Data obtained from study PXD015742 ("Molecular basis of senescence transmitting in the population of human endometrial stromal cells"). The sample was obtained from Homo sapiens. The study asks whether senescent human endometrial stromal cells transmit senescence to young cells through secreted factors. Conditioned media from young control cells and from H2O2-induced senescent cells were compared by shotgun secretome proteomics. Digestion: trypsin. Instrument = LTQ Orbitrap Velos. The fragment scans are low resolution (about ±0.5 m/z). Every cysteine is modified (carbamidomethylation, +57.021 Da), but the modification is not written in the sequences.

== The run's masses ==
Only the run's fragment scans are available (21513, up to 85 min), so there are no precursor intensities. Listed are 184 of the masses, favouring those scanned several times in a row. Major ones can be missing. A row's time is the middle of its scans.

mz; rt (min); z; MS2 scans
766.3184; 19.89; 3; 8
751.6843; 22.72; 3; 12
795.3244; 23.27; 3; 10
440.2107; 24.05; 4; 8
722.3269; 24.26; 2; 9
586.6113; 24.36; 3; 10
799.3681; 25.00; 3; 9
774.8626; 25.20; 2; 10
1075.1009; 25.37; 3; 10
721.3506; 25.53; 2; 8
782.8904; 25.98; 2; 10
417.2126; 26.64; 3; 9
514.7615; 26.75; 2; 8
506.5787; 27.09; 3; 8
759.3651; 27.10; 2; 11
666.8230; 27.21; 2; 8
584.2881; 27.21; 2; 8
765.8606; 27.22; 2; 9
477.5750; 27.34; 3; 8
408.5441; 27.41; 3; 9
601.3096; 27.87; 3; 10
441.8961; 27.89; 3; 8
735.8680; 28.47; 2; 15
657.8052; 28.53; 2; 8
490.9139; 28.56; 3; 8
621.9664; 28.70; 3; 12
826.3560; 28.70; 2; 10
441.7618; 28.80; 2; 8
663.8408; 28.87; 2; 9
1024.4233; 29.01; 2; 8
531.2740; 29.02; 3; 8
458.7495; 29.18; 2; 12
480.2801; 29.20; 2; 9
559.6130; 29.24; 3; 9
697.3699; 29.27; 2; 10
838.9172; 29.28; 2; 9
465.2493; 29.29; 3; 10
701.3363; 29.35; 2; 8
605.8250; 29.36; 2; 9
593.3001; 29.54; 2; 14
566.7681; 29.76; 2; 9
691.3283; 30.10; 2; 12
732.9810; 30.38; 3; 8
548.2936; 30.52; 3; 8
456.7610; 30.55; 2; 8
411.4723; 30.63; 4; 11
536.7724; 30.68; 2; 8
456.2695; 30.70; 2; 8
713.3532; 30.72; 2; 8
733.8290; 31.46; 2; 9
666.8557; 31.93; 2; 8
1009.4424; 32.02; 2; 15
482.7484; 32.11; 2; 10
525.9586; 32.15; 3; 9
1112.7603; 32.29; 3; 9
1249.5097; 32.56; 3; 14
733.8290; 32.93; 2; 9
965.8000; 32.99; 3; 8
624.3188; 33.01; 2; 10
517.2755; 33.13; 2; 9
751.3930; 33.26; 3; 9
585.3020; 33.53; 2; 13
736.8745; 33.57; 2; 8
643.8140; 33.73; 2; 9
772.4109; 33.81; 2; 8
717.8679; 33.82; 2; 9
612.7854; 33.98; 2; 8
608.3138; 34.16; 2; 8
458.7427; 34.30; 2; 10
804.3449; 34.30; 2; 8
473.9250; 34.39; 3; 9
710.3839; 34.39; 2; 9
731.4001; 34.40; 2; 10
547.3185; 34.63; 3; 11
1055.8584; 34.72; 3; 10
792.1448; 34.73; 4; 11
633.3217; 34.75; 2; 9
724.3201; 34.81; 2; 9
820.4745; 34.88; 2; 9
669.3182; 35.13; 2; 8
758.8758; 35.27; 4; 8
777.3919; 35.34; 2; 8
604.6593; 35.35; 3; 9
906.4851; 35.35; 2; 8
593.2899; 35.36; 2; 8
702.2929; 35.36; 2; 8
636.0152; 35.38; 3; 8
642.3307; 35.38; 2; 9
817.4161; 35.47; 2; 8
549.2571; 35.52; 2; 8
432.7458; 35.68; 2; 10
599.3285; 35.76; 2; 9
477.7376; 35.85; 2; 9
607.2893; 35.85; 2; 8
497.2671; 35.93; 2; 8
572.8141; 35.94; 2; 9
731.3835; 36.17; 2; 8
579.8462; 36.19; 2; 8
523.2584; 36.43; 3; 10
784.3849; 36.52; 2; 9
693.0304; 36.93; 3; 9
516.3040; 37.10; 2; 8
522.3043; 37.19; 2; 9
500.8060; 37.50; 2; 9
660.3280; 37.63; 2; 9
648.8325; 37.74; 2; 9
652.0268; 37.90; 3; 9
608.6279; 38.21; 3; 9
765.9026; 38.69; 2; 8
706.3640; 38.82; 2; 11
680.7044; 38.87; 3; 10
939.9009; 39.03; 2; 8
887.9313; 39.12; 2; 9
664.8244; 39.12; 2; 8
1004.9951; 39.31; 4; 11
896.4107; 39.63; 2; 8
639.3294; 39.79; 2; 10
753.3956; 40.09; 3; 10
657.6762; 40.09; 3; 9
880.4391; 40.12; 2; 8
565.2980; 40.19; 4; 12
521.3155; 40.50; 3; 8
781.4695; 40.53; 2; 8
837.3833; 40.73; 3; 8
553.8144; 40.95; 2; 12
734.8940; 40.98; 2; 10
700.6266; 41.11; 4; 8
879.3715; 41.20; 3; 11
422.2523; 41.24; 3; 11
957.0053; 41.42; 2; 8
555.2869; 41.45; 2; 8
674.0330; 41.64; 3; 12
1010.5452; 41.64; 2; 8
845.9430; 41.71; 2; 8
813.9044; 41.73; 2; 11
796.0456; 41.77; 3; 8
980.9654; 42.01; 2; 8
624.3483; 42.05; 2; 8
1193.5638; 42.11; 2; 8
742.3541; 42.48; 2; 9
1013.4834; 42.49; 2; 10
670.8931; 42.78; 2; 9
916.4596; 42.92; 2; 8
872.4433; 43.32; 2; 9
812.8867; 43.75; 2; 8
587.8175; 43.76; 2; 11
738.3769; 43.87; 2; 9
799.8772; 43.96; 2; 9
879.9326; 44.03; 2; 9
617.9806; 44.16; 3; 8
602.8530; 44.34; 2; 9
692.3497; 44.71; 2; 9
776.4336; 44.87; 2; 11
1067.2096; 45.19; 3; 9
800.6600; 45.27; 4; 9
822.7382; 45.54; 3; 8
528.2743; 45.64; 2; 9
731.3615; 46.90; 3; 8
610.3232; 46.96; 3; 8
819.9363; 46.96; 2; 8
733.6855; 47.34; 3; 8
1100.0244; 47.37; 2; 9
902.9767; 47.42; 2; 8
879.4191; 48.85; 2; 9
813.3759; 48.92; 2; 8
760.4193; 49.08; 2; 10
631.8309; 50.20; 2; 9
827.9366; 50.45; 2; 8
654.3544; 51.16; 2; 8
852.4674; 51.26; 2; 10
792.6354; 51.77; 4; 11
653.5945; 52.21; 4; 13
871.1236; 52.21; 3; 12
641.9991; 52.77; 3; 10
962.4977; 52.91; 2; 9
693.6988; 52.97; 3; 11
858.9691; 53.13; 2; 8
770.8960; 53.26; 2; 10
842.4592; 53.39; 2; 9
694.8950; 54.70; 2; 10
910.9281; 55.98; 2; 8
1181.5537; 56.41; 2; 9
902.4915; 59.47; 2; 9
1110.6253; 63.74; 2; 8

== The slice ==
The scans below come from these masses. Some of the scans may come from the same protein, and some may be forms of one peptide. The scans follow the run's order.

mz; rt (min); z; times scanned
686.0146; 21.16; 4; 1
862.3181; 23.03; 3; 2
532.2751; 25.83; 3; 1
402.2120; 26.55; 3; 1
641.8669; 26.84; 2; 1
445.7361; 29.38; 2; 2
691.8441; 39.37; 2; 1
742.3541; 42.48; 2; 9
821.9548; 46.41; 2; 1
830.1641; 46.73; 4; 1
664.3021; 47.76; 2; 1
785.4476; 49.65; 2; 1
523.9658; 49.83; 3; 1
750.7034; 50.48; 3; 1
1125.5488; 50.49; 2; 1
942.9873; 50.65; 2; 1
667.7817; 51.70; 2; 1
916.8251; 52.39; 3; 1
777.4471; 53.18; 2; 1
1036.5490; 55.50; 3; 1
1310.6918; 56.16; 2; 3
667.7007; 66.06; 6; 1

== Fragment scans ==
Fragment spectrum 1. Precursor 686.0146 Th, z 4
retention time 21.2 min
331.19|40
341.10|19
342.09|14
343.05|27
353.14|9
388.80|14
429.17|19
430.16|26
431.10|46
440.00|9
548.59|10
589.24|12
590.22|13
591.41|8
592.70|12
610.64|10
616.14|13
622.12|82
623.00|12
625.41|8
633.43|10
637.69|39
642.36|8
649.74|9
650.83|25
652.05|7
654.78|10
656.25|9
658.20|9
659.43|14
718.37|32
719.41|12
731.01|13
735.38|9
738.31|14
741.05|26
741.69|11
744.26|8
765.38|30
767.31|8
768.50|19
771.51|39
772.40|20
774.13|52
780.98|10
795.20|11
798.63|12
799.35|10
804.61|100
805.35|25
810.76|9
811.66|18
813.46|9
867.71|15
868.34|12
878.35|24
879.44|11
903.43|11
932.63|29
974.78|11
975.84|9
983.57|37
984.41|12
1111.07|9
Peptide: RCGGNCACCLHNCNECQCVPSK
Probability correct: 0.99
Annotation: 804.61 b19^3+; 622.12 b15^3+; 431.10 b4; 331.19 y3; 771.51 b18^3+; 983.57 y15^2+; 718.37 y6; 430.16 y4; 878.35 y7; 867.71 b14^2+; 388.80 b7^2+; 590.22 y5; 731.01 b12^2+; 719.41 y6 13C; 879.44 y7 13C; 903.43 y14^2+; 353.14 b6^2+; 810.76 b13^2+

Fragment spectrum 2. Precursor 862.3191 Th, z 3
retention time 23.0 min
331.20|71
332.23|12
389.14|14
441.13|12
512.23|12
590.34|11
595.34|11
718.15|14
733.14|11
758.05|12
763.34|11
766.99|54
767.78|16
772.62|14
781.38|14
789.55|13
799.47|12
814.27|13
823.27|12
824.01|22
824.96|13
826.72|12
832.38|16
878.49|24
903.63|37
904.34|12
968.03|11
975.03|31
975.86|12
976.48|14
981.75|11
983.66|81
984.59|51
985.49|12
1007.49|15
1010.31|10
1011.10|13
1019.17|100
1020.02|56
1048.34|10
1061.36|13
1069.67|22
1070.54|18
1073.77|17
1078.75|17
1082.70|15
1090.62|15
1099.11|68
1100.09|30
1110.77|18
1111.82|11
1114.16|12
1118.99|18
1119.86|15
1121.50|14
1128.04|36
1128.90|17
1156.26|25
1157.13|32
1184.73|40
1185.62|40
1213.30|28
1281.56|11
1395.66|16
Compared with scan 1, this peptide measures about 156.09 Da lighter. Recurring here: that scan's y3, y5, y7, y14^2+ and y15^2+.
Peptide: CGGNCACCLHNCNECQCVPSK
Probability correct: 0.99
Annotation: 1019.17 y16^2+; 983.66 y15^2+; 331.20 y3; 1099.11 y17^2+; 766.99 y12^2+; 1184.73 y19^2+; 903.63 y14^2+; 1128.04 b18^2+; 1213.30 y20^2+; 1156.26 y18^2+; 878.49 y7; 1118.99 b18-H2O^2+; 1078.75 b17^2+; 1395.66 y11; 1007.49 y8; 389.14 b4; 1121.50 y9; 823.27 y13^2+; 733.14 b12^2+ or y17^3+; 1281.56 y10; 590.34 y5

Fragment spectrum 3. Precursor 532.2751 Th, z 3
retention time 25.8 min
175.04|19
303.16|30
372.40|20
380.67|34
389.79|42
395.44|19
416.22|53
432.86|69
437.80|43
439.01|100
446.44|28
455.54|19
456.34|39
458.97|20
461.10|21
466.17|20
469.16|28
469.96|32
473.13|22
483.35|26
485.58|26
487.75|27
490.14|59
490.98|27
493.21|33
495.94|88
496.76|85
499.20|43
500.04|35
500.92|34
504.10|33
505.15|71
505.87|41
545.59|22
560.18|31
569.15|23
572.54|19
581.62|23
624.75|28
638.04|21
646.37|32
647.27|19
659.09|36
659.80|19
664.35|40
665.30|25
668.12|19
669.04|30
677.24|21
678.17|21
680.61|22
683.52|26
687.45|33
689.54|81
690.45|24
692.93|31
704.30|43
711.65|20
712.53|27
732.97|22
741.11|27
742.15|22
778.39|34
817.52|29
Peptide: IKGCTGSLNM(ox)TLQR
Probability correct: 0.99
Annotation: 490.14 y8^2+; 416.22 y3; 704.30 b7; 664.35 y5; 778.39 y6; 560.18 b5; 303.16 y2; 817.52 b8; 446.44 y7^2+; 569.15 y10^2+; 677.24 y12^2+; 638.04 b12-H2O^2+; 466.17 b9^2+; 175.04 y1

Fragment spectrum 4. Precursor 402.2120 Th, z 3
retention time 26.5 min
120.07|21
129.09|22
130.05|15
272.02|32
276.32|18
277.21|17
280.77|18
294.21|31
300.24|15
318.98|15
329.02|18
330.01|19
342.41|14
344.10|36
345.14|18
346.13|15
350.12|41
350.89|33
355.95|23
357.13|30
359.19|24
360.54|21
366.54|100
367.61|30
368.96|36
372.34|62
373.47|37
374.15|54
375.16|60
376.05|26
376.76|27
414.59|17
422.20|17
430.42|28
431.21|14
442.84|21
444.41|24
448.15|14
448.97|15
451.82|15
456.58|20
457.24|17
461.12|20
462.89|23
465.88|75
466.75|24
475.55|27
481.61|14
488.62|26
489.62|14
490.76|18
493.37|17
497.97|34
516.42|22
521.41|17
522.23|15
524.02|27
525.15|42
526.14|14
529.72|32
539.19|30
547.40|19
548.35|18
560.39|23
Peptide: QENSELKGTAK
Probability correct: 0.60
Competing matches: something else (prob. 0.40)
Annotation: 372.34 b3; 374.15 y7^2+; 344.10 a3; 529.72 b10^2+

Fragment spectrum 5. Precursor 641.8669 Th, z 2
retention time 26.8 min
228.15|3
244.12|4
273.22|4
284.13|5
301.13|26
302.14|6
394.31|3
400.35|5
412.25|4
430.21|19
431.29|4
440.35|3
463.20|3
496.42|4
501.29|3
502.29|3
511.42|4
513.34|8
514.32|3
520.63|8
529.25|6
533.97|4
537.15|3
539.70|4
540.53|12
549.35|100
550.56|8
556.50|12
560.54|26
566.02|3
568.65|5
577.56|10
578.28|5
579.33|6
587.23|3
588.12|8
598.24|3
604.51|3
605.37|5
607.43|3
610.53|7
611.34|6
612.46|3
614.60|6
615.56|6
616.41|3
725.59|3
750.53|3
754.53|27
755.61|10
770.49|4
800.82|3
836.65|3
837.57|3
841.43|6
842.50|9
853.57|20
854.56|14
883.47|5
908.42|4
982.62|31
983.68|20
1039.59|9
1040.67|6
Peptide: YHEVLQLRPK
Probability correct: 0.99
Annotation: 982.62 y8; 754.53 y6; 560.54 y9^2+; 301.13 b2; 853.57 y7; 983.68 y8 13C; 430.21 b3; 854.56 y7 13C; 755.61 y6 13C; 1039.59 b8; 513.34 y4; 1040.67 b8 13C; 529.25 b4; 400.35 y3; 883.47 b7; 770.49 b6; 244.12 y2; 431.29 b3 13C; 496.42 y4-NH3; 273.22 a2; 412.25 b3-H2O; 514.32 y4 13C; 501.29 a4

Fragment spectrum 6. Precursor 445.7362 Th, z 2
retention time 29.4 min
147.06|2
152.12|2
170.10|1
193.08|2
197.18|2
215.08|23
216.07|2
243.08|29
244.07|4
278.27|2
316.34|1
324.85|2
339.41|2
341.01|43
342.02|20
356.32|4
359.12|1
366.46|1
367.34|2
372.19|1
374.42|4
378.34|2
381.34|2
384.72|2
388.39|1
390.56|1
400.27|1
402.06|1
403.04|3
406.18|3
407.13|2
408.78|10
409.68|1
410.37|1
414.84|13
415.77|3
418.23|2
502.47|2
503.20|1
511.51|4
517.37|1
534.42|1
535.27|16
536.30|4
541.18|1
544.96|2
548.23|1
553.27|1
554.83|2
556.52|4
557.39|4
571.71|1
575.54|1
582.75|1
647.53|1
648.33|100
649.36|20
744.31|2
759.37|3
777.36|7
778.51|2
Peptide: LEIEQMK
Probability correct: 0.99
Annotation: 648.33 y5; 243.08 b2; 215.08 a2; 649.36 y5 13C; 535.27 y4; 777.36 y6; 536.30 y4 13C; 356.32 b3; 759.37 y6-H2O; 406.18 y3; 278.27 y2; 778.51 y6 13C

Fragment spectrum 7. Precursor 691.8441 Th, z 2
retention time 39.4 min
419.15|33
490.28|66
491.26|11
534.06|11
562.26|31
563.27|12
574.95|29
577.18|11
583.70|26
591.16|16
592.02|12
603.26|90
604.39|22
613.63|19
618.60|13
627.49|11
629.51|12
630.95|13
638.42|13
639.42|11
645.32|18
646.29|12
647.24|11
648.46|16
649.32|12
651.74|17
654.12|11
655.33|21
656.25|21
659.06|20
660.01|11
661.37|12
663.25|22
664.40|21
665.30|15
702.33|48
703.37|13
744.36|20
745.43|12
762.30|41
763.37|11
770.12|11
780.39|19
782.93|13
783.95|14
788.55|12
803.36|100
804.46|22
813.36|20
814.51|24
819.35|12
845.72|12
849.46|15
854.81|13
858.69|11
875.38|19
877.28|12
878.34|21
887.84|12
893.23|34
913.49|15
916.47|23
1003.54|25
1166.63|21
Peptide: SEYSLTVIAEDR
Probability correct: 0.99
Annotation: 803.36 y7; 603.26 y5; 490.28 y4; 702.33 y6; 762.30 b7-H2O; 419.15 y3; 562.26 b5-H2O; 1003.54 y9; 916.47 y8; 604.39 y5 13C; 663.25 b6-H2O; 804.46 y7 13C; 1166.63 y10; 780.39 b7; 875.38 b8-H2O; 648.46 y11^2+; 703.37 y6 13C; 563.27 b5-H2O 13C; 491.26 y4 13C; 763.37 b7-H2O 13C

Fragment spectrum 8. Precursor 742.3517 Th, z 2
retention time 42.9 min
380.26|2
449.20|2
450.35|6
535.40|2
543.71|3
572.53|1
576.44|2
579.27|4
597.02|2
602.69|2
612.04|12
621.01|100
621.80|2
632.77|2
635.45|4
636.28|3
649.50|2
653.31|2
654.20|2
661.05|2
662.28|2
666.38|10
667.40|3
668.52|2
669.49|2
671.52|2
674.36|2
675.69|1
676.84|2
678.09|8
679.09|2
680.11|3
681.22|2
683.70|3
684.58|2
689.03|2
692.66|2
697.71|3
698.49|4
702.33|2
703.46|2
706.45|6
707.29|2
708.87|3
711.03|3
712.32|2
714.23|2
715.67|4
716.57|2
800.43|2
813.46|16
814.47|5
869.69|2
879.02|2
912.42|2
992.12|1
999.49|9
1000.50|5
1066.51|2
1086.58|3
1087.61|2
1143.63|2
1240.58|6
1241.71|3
Peptide: ENPGSWFSEFKR
Probability correct: 0.99
Annotation: 621.01 y10^2+; 813.46 y6; 612.04 y10-H2O^2+; 666.38 y5; 999.49 y7; 678.09 y11^2+; 450.35 y3; 1240.58 y10; 1000.50 y7 13C; 814.47 y6 13C; 579.27 y4; 667.40 y5 13C; 1086.58 y8; 1241.71 y10 13C; 543.71 y8^2+; 380.26 b4-H2O; 1143.63 y9; 1087.61 y8 13C

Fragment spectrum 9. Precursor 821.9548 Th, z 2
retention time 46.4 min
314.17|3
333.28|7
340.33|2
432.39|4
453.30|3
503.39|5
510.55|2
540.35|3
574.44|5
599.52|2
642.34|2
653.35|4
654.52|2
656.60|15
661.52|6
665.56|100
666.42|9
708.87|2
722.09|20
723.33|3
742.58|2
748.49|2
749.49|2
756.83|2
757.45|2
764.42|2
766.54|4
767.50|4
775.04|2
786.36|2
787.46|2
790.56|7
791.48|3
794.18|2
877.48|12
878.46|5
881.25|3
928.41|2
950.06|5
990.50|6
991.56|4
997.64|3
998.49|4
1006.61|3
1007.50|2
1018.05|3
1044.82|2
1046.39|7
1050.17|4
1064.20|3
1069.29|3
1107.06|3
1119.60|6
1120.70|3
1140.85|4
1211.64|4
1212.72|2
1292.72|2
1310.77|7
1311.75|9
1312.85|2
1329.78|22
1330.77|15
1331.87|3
Peptide: SLIPIEISESAAVGTR
Probability correct: 0.99
Annotation: 665.56 y13^2+; 1329.78 y13; 722.09 y14^2+; 1330.77 y13 13C; 656.60 y13-H2O^2+; 877.48 y9; 1311.75 y13-H2O; 333.28 y3; 1310.77 b13; 790.56 y8; 661.52 y7; 1119.60 y11; 990.50 y10; 574.44 y6; 878.46 y9 13C; 503.39 y5; 653.35 b6; 1211.64 b12; 991.56 y10 13C; 766.54 b7; 432.39 y4; 791.48 y8 13C; 1120.70 y11 13C; 314.17 b3; 748.49 b7-H2O; 1212.72 b12 13C; 1312.85 y13-H2O 13C; 654.52 b6 13C

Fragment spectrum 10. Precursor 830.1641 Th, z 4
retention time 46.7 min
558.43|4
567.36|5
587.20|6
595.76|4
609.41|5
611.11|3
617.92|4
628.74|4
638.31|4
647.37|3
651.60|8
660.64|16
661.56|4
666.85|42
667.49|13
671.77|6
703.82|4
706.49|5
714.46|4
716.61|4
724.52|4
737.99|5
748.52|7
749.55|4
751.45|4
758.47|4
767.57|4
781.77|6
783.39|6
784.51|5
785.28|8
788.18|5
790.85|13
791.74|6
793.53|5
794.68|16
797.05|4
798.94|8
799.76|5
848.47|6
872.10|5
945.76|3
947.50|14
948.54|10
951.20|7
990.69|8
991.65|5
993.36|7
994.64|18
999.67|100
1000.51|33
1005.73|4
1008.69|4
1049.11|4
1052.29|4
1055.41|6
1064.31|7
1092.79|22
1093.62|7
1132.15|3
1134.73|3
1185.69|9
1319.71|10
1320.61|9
Peptide: QDFSLSVALDGGSM(ox)LVTYPYDKPVQTVENK
Probability correct: 0.60
Competing matches: something else (prob. 0.40)
Annotation: 999.67 b19^2+; 1092.79 y19^2+; 947.50 y16^2+ or y26^3+; 790.85 y13^2+; 848.47 b8

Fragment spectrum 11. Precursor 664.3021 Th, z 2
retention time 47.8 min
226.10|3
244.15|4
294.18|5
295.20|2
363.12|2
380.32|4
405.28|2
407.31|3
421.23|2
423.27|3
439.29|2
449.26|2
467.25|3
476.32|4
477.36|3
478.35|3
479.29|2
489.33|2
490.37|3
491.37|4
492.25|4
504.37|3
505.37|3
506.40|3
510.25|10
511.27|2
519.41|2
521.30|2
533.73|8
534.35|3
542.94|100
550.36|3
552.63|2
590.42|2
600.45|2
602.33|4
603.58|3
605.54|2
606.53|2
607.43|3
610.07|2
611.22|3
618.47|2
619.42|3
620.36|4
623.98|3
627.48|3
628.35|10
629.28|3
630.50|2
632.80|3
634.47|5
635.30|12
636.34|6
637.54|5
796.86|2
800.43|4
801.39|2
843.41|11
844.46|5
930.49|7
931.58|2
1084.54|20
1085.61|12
Against scan 8, this peptide measures about 156.10 Da lighter. Moved by the same mass: scan 8's y3 to 294.18 (y2 here), y4 to 423.27 (y3 here), y5 to 510.25 (y4 here), y7 to 843.41 (y6 here), y8 to 930.49 (y7 here).
Peptide: ENPGSWFSEFK
Probability correct: 0.99
Annotation: 542.94 y9^2+; 1084.54 y9; 1085.61 y9 13C; 843.41 y6; 510.25 y4; 930.49 y7; 844.46 y6 13C; 294.18 y2; 492.25 y4-H2O; 800.43 b7-H2O; 244.15 b2; 226.10 b2-H2O; 467.25 b5-H2O; 423.27 y3; 405.28 y3-H2O; 931.58 y7 13C; 511.27 y4 13C

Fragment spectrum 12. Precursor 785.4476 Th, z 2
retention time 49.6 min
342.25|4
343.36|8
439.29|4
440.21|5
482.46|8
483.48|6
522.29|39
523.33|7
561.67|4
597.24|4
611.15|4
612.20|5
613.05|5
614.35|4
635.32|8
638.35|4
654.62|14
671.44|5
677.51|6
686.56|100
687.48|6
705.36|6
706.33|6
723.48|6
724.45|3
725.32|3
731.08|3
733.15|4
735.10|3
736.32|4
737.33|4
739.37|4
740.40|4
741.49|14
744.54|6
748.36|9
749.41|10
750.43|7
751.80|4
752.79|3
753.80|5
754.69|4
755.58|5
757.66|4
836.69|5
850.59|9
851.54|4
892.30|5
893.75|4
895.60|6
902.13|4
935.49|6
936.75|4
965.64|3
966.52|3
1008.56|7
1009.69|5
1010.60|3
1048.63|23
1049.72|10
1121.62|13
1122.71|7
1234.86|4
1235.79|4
Peptide: TPHLLLM(ox)LLPSYR
Probability correct: 0.99
Annotation: 686.56 y11^2+; 522.29 y4; 1048.63 b9; 1121.62 y9; 1049.72 b9 13C; 748.36 y6; 635.32 y5; 523.33 y4 13C; 1008.56 y8; 1122.71 y9 13C; 935.49 b8; 1009.69 y8 13C

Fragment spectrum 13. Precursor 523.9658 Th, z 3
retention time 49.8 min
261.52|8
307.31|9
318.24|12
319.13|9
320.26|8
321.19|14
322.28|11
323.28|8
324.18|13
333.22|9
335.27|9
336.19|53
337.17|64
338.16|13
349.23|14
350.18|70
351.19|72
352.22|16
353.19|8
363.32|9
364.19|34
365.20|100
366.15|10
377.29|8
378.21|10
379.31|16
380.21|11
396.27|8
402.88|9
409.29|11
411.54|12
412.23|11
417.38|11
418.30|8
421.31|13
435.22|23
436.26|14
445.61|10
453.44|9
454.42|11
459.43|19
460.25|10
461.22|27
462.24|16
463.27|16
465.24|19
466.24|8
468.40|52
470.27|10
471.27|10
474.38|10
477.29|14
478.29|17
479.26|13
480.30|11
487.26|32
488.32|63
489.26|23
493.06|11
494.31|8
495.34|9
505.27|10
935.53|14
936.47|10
Peptide: TPHLLLM(ox)LLPSYR
Probability correct: 0.90
Annotation: 336.19 b3; 468.40 b8^2+; 935.53 b8; 321.19 y2-NH3; 318.24 b3-H2O or y5^2+; 505.27 y4-NH3 or y8^2+; 936.47 b8 13C

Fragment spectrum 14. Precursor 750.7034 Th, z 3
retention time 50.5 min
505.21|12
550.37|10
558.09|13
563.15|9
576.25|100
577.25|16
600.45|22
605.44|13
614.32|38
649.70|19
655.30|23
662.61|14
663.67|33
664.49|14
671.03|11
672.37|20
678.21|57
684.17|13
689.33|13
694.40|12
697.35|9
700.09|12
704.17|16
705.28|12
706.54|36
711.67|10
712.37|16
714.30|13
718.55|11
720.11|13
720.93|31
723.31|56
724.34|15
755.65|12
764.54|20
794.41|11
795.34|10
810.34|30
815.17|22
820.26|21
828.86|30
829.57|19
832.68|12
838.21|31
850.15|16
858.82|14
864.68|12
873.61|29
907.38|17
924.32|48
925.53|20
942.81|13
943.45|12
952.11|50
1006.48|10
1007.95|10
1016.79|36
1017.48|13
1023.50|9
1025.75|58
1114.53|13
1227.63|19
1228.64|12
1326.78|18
Peptide: SLFWENSHLLVNSFADNTR
Probability correct: 0.99
Annotation: 576.25 y5; 1025.75 y17^2+; 723.31 y6; 952.11 y16^2+; 924.32 y8; 614.32 b10^2+; 663.67 b11^2+; 720.93 b12^2+; 838.21 b14^2+; 828.86 b14-H2O^2+; 810.34 y7; 873.61 b15^2+; 764.54 b13^2+; 1227.63 b10; 1326.78 b11; 907.38 y8-NH3; 577.25 y5 13C; 724.34 y6 13C; 858.82 y15^2+; 605.44 b10-H2O^2+; 1114.53 b9; 505.21 y4; 1228.64 b10 13C; 794.41 y14^2+; 1006.48 y9-NH3; 1023.50 y9

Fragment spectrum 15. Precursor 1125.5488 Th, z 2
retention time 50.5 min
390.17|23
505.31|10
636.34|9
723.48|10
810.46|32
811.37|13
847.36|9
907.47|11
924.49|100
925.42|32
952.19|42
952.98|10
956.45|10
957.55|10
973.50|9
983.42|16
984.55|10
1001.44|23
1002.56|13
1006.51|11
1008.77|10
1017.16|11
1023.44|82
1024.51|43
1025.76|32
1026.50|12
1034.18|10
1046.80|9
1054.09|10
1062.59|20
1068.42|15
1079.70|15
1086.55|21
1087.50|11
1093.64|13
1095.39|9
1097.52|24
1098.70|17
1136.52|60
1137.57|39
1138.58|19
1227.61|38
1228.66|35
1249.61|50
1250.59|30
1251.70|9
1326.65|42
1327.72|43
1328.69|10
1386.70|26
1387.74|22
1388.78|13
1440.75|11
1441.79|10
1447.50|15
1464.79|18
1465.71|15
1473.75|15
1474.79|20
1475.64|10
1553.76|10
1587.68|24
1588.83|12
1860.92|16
Same neutral mass as scan 14, in a different charge state and at about the same time. Shared peaks include scan 14's b10, b11, y4, y7, y8, y9 and y16^2+.
Peptide: SLFWENSHLLVNSFADNTR
Probability correct: 0.99
Annotation: 924.49 y8; 1023.44 y9; 1136.52 y10; 1249.61 y11; 1327.72 b11 13C; 1024.51 y9 13C; 1326.65 b11; 952.19 y16^2+; 1137.57 y10 13C; 1227.61 b10; 1228.66 b10 13C; 925.42 y8 13C; 810.46 y7; 1250.59 y11 13C; 1386.70 y12; 1097.52 b9-NH3; 1587.68 y14; 1001.44 b8; 390.17 y3; 1387.74 y12 13C; 1086.55 a9; 1098.70 b9-NH3 13C; 983.42 b8-H2O; 1860.92 b16; 1473.75 y13; 1002.56 b8 13C; 811.37 y7 13C; 1588.83 y14 13C; 1006.51 y9-NH3; 1440.75 b12; 984.55 b8-H2O 13C; 505.31 y4; 1441.79 b12 13C; 973.50 a8; 847.36 b7-NH3

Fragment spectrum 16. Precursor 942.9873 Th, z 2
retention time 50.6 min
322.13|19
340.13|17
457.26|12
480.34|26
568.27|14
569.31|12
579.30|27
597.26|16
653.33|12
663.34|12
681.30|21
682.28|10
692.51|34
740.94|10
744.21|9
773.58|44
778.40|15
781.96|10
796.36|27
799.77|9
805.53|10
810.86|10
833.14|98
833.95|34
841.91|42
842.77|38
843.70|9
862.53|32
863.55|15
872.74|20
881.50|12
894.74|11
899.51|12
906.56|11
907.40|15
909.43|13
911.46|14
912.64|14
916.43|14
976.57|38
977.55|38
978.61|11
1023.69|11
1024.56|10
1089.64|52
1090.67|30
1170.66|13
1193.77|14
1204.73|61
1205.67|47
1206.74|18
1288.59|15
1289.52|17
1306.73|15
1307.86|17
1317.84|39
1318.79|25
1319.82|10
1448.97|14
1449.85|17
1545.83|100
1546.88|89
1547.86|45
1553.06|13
Peptide: SDHPMIDINGIIVFGTR
Probability correct: 0.99
Annotation: 1545.83 y14; 833.14 y15-H2O^2+; 1546.88 y14 13C; 1204.73 y11; 1089.64 y10; 1205.67 y11 13C; 773.58 y14^2+; 841.91 y15^2+; 1317.84 y12; 976.57 y9; 692.51 y6; 862.53 y8; 1090.67 y10 13C; 579.30 y5; 796.36 b7; 480.34 y4; 1318.79 y12 13C; 681.30 b6; 322.13 b3-H2O; 340.13 b3; 597.26 b11^2+; 863.55 y8 13C; 778.40 b7-H2O; 1288.59 b12-H2O; 1306.73 b12; 568.27 b5; 909.43 b8; 663.34 b6-H2O; 653.33 a6; 899.51 y16^2+; 682.28 b6 13C; 805.53 y7

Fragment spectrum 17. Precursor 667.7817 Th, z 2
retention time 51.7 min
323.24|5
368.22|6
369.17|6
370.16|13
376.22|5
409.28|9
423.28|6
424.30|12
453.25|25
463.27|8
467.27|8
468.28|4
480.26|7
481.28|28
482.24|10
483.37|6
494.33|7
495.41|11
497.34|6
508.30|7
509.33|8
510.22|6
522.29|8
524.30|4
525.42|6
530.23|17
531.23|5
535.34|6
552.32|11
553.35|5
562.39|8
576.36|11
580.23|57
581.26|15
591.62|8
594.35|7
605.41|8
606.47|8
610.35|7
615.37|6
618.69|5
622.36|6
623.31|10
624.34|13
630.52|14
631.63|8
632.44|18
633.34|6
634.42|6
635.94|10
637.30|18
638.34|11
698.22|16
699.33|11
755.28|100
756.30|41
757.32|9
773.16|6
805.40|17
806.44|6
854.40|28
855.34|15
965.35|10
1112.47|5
Peptide: FGFEVGPACFM(ox)G
Probability correct: 0.99
Annotation: 755.28 y7; 580.23 b5; 756.30 y7 13C; 854.40 y8; 481.28 b4; 453.25 a4; 637.30 b6; 805.40 b8; 530.23 y4; 698.22 y6; 855.34 y8 13C; 581.26 b5 13C; 370.16 y3; 552.32 a5; 482.24 b4 13C; 965.35 b9 or y9-H2O; 463.27 b4-H2O; 562.39 b5-H2O; 806.44 b8 13C; 531.23 y4 13C

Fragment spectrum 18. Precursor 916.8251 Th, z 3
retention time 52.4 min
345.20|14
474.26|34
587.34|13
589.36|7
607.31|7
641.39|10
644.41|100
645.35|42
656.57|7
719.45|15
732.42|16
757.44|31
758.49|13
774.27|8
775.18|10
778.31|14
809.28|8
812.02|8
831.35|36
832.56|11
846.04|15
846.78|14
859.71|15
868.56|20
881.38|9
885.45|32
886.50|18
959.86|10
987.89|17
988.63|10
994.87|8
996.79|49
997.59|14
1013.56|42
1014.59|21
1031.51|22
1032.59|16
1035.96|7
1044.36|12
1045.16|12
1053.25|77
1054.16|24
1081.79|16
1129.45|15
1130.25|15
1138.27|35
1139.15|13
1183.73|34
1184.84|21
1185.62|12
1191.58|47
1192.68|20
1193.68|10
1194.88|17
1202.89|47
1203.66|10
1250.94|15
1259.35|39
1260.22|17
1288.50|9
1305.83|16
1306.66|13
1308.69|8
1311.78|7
Peptide: KGSQAFLVSIYNEQGIQQIGLELGR
Probability correct: 0.99
Annotation: 644.41 y6; 1053.25 b19^2+; 996.79 b18^2+; 1202.89 b22^2+; 1013.56 y9; 645.35 y6 13C; 1259.35 b23^2+; 831.35 b8; 1138.27 b21^2+; 1183.73 y11; 474.26 y4; 885.45 y8; 757.44 y7; 1031.51 b10; 1184.84 y11 13C; 868.56 b16^2+; 886.50 y8 13C; 1081.79 b20^2+; 732.42 b7; 1032.59 b10 13C; 719.45 b13^2+; 859.71 y15^2+ or b16-H2O^2+; 345.20 y3; 587.34 y5; 758.49 y7 13C; 812.02 b15^2+; 1308.69 b12; 1311.78 y12; 656.57 y12^2+

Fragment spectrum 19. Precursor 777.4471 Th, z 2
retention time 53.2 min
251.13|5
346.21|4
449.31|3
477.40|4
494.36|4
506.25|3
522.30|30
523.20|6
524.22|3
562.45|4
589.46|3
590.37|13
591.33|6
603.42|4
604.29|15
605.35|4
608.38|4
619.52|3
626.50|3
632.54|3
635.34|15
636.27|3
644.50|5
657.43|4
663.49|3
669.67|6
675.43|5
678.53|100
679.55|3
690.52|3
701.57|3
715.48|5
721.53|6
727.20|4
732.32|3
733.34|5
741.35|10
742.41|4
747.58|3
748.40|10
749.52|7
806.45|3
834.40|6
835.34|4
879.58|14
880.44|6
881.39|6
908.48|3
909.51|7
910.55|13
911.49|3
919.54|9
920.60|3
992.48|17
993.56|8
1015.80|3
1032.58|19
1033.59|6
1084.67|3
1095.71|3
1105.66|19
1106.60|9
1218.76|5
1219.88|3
Against scan 12, this peptide measures about 16.00 Da lighter. Shared peaks include that scan's y4, y5 and y6. Moved by the same mass, divided by the ion's charge: scan 12's b8 to 919.54, b9 to 1032.58, y8 to 992.48, y9 to 1105.66, y11^2+ to 678.53.
Peptide: TPHLLLMLLPSYR
Probability correct: 0.99
Annotation: 678.53 y11^2+; 522.30 y4; 1032.58 b9; 1105.66 y9; 992.48 y8; 635.34 y5; 879.58 y7; 748.40 y6; 919.54 b8; 1106.60 y9 13C; 993.56 y8 13C; 523.20 y4 13C; 1033.59 b9 13C; 880.44 y7 13C; 1218.76 y10; 675.43 b6; 657.43 b6-H2O; 562.45 b5; 636.27 y5 13C; 920.60 b8 13C; 449.31 b4; 806.45 b7; 1219.88 y10 13C

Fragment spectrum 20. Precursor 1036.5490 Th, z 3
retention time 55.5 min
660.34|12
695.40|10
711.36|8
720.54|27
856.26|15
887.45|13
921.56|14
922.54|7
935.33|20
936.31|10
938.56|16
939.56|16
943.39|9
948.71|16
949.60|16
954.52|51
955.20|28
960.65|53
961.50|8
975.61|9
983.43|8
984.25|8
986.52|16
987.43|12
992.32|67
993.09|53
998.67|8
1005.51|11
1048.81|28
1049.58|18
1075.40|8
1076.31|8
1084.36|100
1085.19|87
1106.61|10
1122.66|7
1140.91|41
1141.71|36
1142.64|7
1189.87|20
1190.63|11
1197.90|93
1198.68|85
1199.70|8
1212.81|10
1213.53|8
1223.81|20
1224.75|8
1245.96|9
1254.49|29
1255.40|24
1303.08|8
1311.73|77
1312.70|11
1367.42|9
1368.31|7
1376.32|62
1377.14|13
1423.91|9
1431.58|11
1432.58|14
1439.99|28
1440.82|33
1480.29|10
Peptide: NLGSILAYAFLGTAVSCFIIGNLM(ox)YGVVK
Probability correct: 0.60
Competing matches: something else (prob. 0.40)
Annotation: 1440.82 y27^2+; 1189.87 b23-H2O^2+; 939.56 y8; 921.56 y8-H2O; 695.40 y6-NH3; 943.39 b18^2+; 1076.31 b21-H2O^2+

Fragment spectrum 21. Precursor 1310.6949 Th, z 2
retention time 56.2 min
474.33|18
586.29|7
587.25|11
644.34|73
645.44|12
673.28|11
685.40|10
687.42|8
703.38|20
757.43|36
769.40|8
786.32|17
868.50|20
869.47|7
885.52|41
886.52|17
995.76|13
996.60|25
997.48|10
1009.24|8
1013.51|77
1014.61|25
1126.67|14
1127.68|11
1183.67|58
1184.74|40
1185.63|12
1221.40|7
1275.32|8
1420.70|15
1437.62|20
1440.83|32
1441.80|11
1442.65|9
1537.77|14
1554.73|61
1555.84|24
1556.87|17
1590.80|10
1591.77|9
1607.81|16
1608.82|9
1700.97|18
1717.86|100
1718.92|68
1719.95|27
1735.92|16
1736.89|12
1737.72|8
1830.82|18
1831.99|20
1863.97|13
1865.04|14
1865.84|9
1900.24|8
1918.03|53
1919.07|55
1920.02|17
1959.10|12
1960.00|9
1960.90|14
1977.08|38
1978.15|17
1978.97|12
Against scan 18, the neutral mass is about 128.08 Da lighter. The peaks in common include that scan's y4, y6, y7, y8, y9 and y11. Shifted by that mass: that scan's b8 to 703.38 (b7 here).
Peptide: GSQAFLVSIYNEQGIQQIGLELGR
Probability correct: 0.99
Annotation: 1717.86 y15; 1013.51 y9; 644.34 y6; 1718.92 y15 13C; 1554.73 y14; 1183.67 y11; 1919.07 y17 13C; 1918.03 y17; 885.52 y8; 1184.74 y11 13C; 1977.08 b18; 757.43 y7; 1440.83 y13; 1014.61 y9 13C; 996.60 y9-NH3; 1555.84 y14 13C; 1437.62 b13; 868.50 y8-NH3; 703.38 b7; 1831.99 y16 13C; 1830.82 y16; 474.33 y4; 1978.15 b18 13C; 1607.81 b15; 1735.92 b16; 1420.70 b13-NH3; 1537.77 y14-NH3; 1865.04 b17 13C; 1126.67 y10; 1863.97 b17; 1736.89 b16 13C; 645.44 y6 13C; 1441.80 y13 13C; 587.25 b6-NH3 or y5; 1127.68 y10 13C; 1590.80 b15-NH3; 997.48 y9-NH3 13C; 685.40 b7-H2O; 1608.82 b15 13C; 1591.77 b15-NH3 13C; 1009.24 y18^2+; 869.47 y8-NH3 13C; 586.29 b6-H2O

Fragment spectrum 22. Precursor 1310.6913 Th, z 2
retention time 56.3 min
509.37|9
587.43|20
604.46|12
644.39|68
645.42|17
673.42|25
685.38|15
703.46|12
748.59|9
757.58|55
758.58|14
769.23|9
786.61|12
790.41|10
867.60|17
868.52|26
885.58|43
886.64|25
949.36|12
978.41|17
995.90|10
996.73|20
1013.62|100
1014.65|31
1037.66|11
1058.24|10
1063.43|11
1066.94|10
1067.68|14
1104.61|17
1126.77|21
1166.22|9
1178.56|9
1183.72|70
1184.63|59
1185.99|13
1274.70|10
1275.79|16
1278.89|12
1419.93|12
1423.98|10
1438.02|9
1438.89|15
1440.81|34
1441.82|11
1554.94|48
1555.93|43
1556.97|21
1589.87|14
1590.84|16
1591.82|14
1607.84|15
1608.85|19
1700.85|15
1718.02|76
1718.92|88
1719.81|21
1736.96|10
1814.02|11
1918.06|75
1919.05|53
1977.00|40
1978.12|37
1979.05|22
Same precursor as scan 21 and at about the same time. Recurring here: scan 21's y8, y9, y10, y11, y13, y14, y15 and y17.
Peptide: GSQAFLVSIYNEQGIQQIGLELGR
Probability correct: 0.99
Annotation: 1013.62 y9; 1718.92 b16-NH3; 1718.02 y15; 1918.06 y17; 1183.72 y11; 644.39 y6; 1184.63 y11 13C; 757.58 y7; 1919.05 y17 13C; 1554.94 y14; 1555.93 y14 13C; 885.58 y8; 1977.00 b18; 1978.12 b18 13C; 1440.81 y13; 1014.65 y9 13C; 868.52 y8-NH3; 886.64 y8 13C; 1126.77 y10; 1719.81 b16-NH3 13C; 587.43 y5; 867.60 y8-H2O; 645.42 y6 13C; 1590.84 b15-NH3; 1607.84 b15; 1700.85 y15-NH3; 685.38 b7-H2O; 758.58 y7 13C; 1591.82 b15-NH3 13C; 1589.87 b15-H2O; 703.46 b7; 604.46 b6; 1441.82 y13 13C; 1814.02 y16-NH3; 790.41 b8

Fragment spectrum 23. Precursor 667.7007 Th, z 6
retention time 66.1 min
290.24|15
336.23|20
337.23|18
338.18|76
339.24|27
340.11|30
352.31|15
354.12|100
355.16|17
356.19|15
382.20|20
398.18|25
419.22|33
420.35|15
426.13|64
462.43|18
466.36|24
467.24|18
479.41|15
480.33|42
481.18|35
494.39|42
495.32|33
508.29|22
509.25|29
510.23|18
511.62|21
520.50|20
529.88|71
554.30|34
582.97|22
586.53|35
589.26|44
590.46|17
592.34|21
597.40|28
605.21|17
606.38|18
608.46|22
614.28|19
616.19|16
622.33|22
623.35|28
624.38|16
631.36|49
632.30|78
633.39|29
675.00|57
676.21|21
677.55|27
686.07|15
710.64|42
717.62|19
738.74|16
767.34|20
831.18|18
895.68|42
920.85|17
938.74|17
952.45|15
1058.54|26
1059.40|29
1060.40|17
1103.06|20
Peptide: IAQLRPEDLAGLAALQELDVSNLSLQALPGDLSGLFPR
Probability correct: 0.99
Annotation: 529.88 y10^2+; 426.13 b4; 675.00 b13^2+; 589.26 y5; 710.64 b14^2+; 895.68 b17^2+; 586.53 y11^2+; 554.30 b10^2+; 419.22 y3; 340.11 b6^2+; 1059.40 b20^2+; 1058.54 y10; 582.97 b11^2+; 462.43 b8^2+; 831.18 b16^2+; 590.46 y5 13C

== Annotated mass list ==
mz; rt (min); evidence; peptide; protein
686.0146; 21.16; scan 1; RCGGNCACCLHNCNECQCVPSK; PDGFC
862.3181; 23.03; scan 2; CGGNCACCLHNCNECQCVPSK; PDGFC
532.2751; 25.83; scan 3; IKGCTGSLNM(ox)TLQR; PDLIM5
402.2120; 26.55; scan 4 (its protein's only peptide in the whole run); QENSELKGTAK (uncertain); FAM184B, if the peptide is right (rests on one peptide)
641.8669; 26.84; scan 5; YHEVLQLRPK; PDGFC
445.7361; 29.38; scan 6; LEIEQMK; COL5A1
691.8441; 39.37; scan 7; SEYSLTVIAEDR; PCDH18
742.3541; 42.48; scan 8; ENPGSWFSEFKR; COL5A1
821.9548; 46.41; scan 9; SLIPIEISESAAVGTR; PCDH18
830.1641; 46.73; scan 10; QDFSLSVALDGGSM(ox)LVTYPYDKPVQTVENK (uncertain); CPD, if the peptide is right
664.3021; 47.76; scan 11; ENPGSWFSEFK; COL5A1
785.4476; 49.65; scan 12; TPHLLLM(ox)LLPSYR; TGFB2
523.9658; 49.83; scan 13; TPHLLLM(ox)LLPSYR; TGFB2
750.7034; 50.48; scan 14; SLFWENSHLLVNSFADNTR; BST1
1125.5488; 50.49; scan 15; SLFWENSHLLVNSFADNTR; BST1
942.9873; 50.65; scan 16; SDHPMIDINGIIVFGTR; COL5A1
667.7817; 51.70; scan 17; FGFEVGPACFM(ox)G; COL5A1
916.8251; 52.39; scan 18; KGSQAFLVSIYNEQGIQQIGLELGR; COL5A1
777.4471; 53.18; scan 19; TPHLLLMLLPSYR; TGFB2
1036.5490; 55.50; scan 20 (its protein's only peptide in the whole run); NLGSILAYAFLGTAVSCFIIGNLM(ox)YGVVK (uncertain); SLC9A7, if the peptide is right (rests on one peptide)
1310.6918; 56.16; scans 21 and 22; GSQAFLVSIYNEQGIQQIGLELGR; COL5A1
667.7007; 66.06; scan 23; IAQLRPEDLAGLAALQELDVSNLSLQALPGDLSGLFPR; VASN

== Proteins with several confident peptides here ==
- Scans 1, 2 and 5: 3 peptides of Platelet-derived growth factor C (PDGFC, Q9NRA1). These scans cover residues 279-300 and 305-314 of its 345 residues.
- Scans 6, 8, 11, 16, 17, 18, 21 and 22: 7 peptides of Collagen alpha-1(V) chain (COL5A1, P20908). These scans cover residues 110-134, 194-210, 1620-1626, 1698-1709 and 1827-1838 of its 1838 residues.
- Scans 7 and 9: 2 peptides of Protocadherin-18 (PCDH18, Q9HCL0). These scans cover residues 140-155 and 429-440 of its 1135 residues.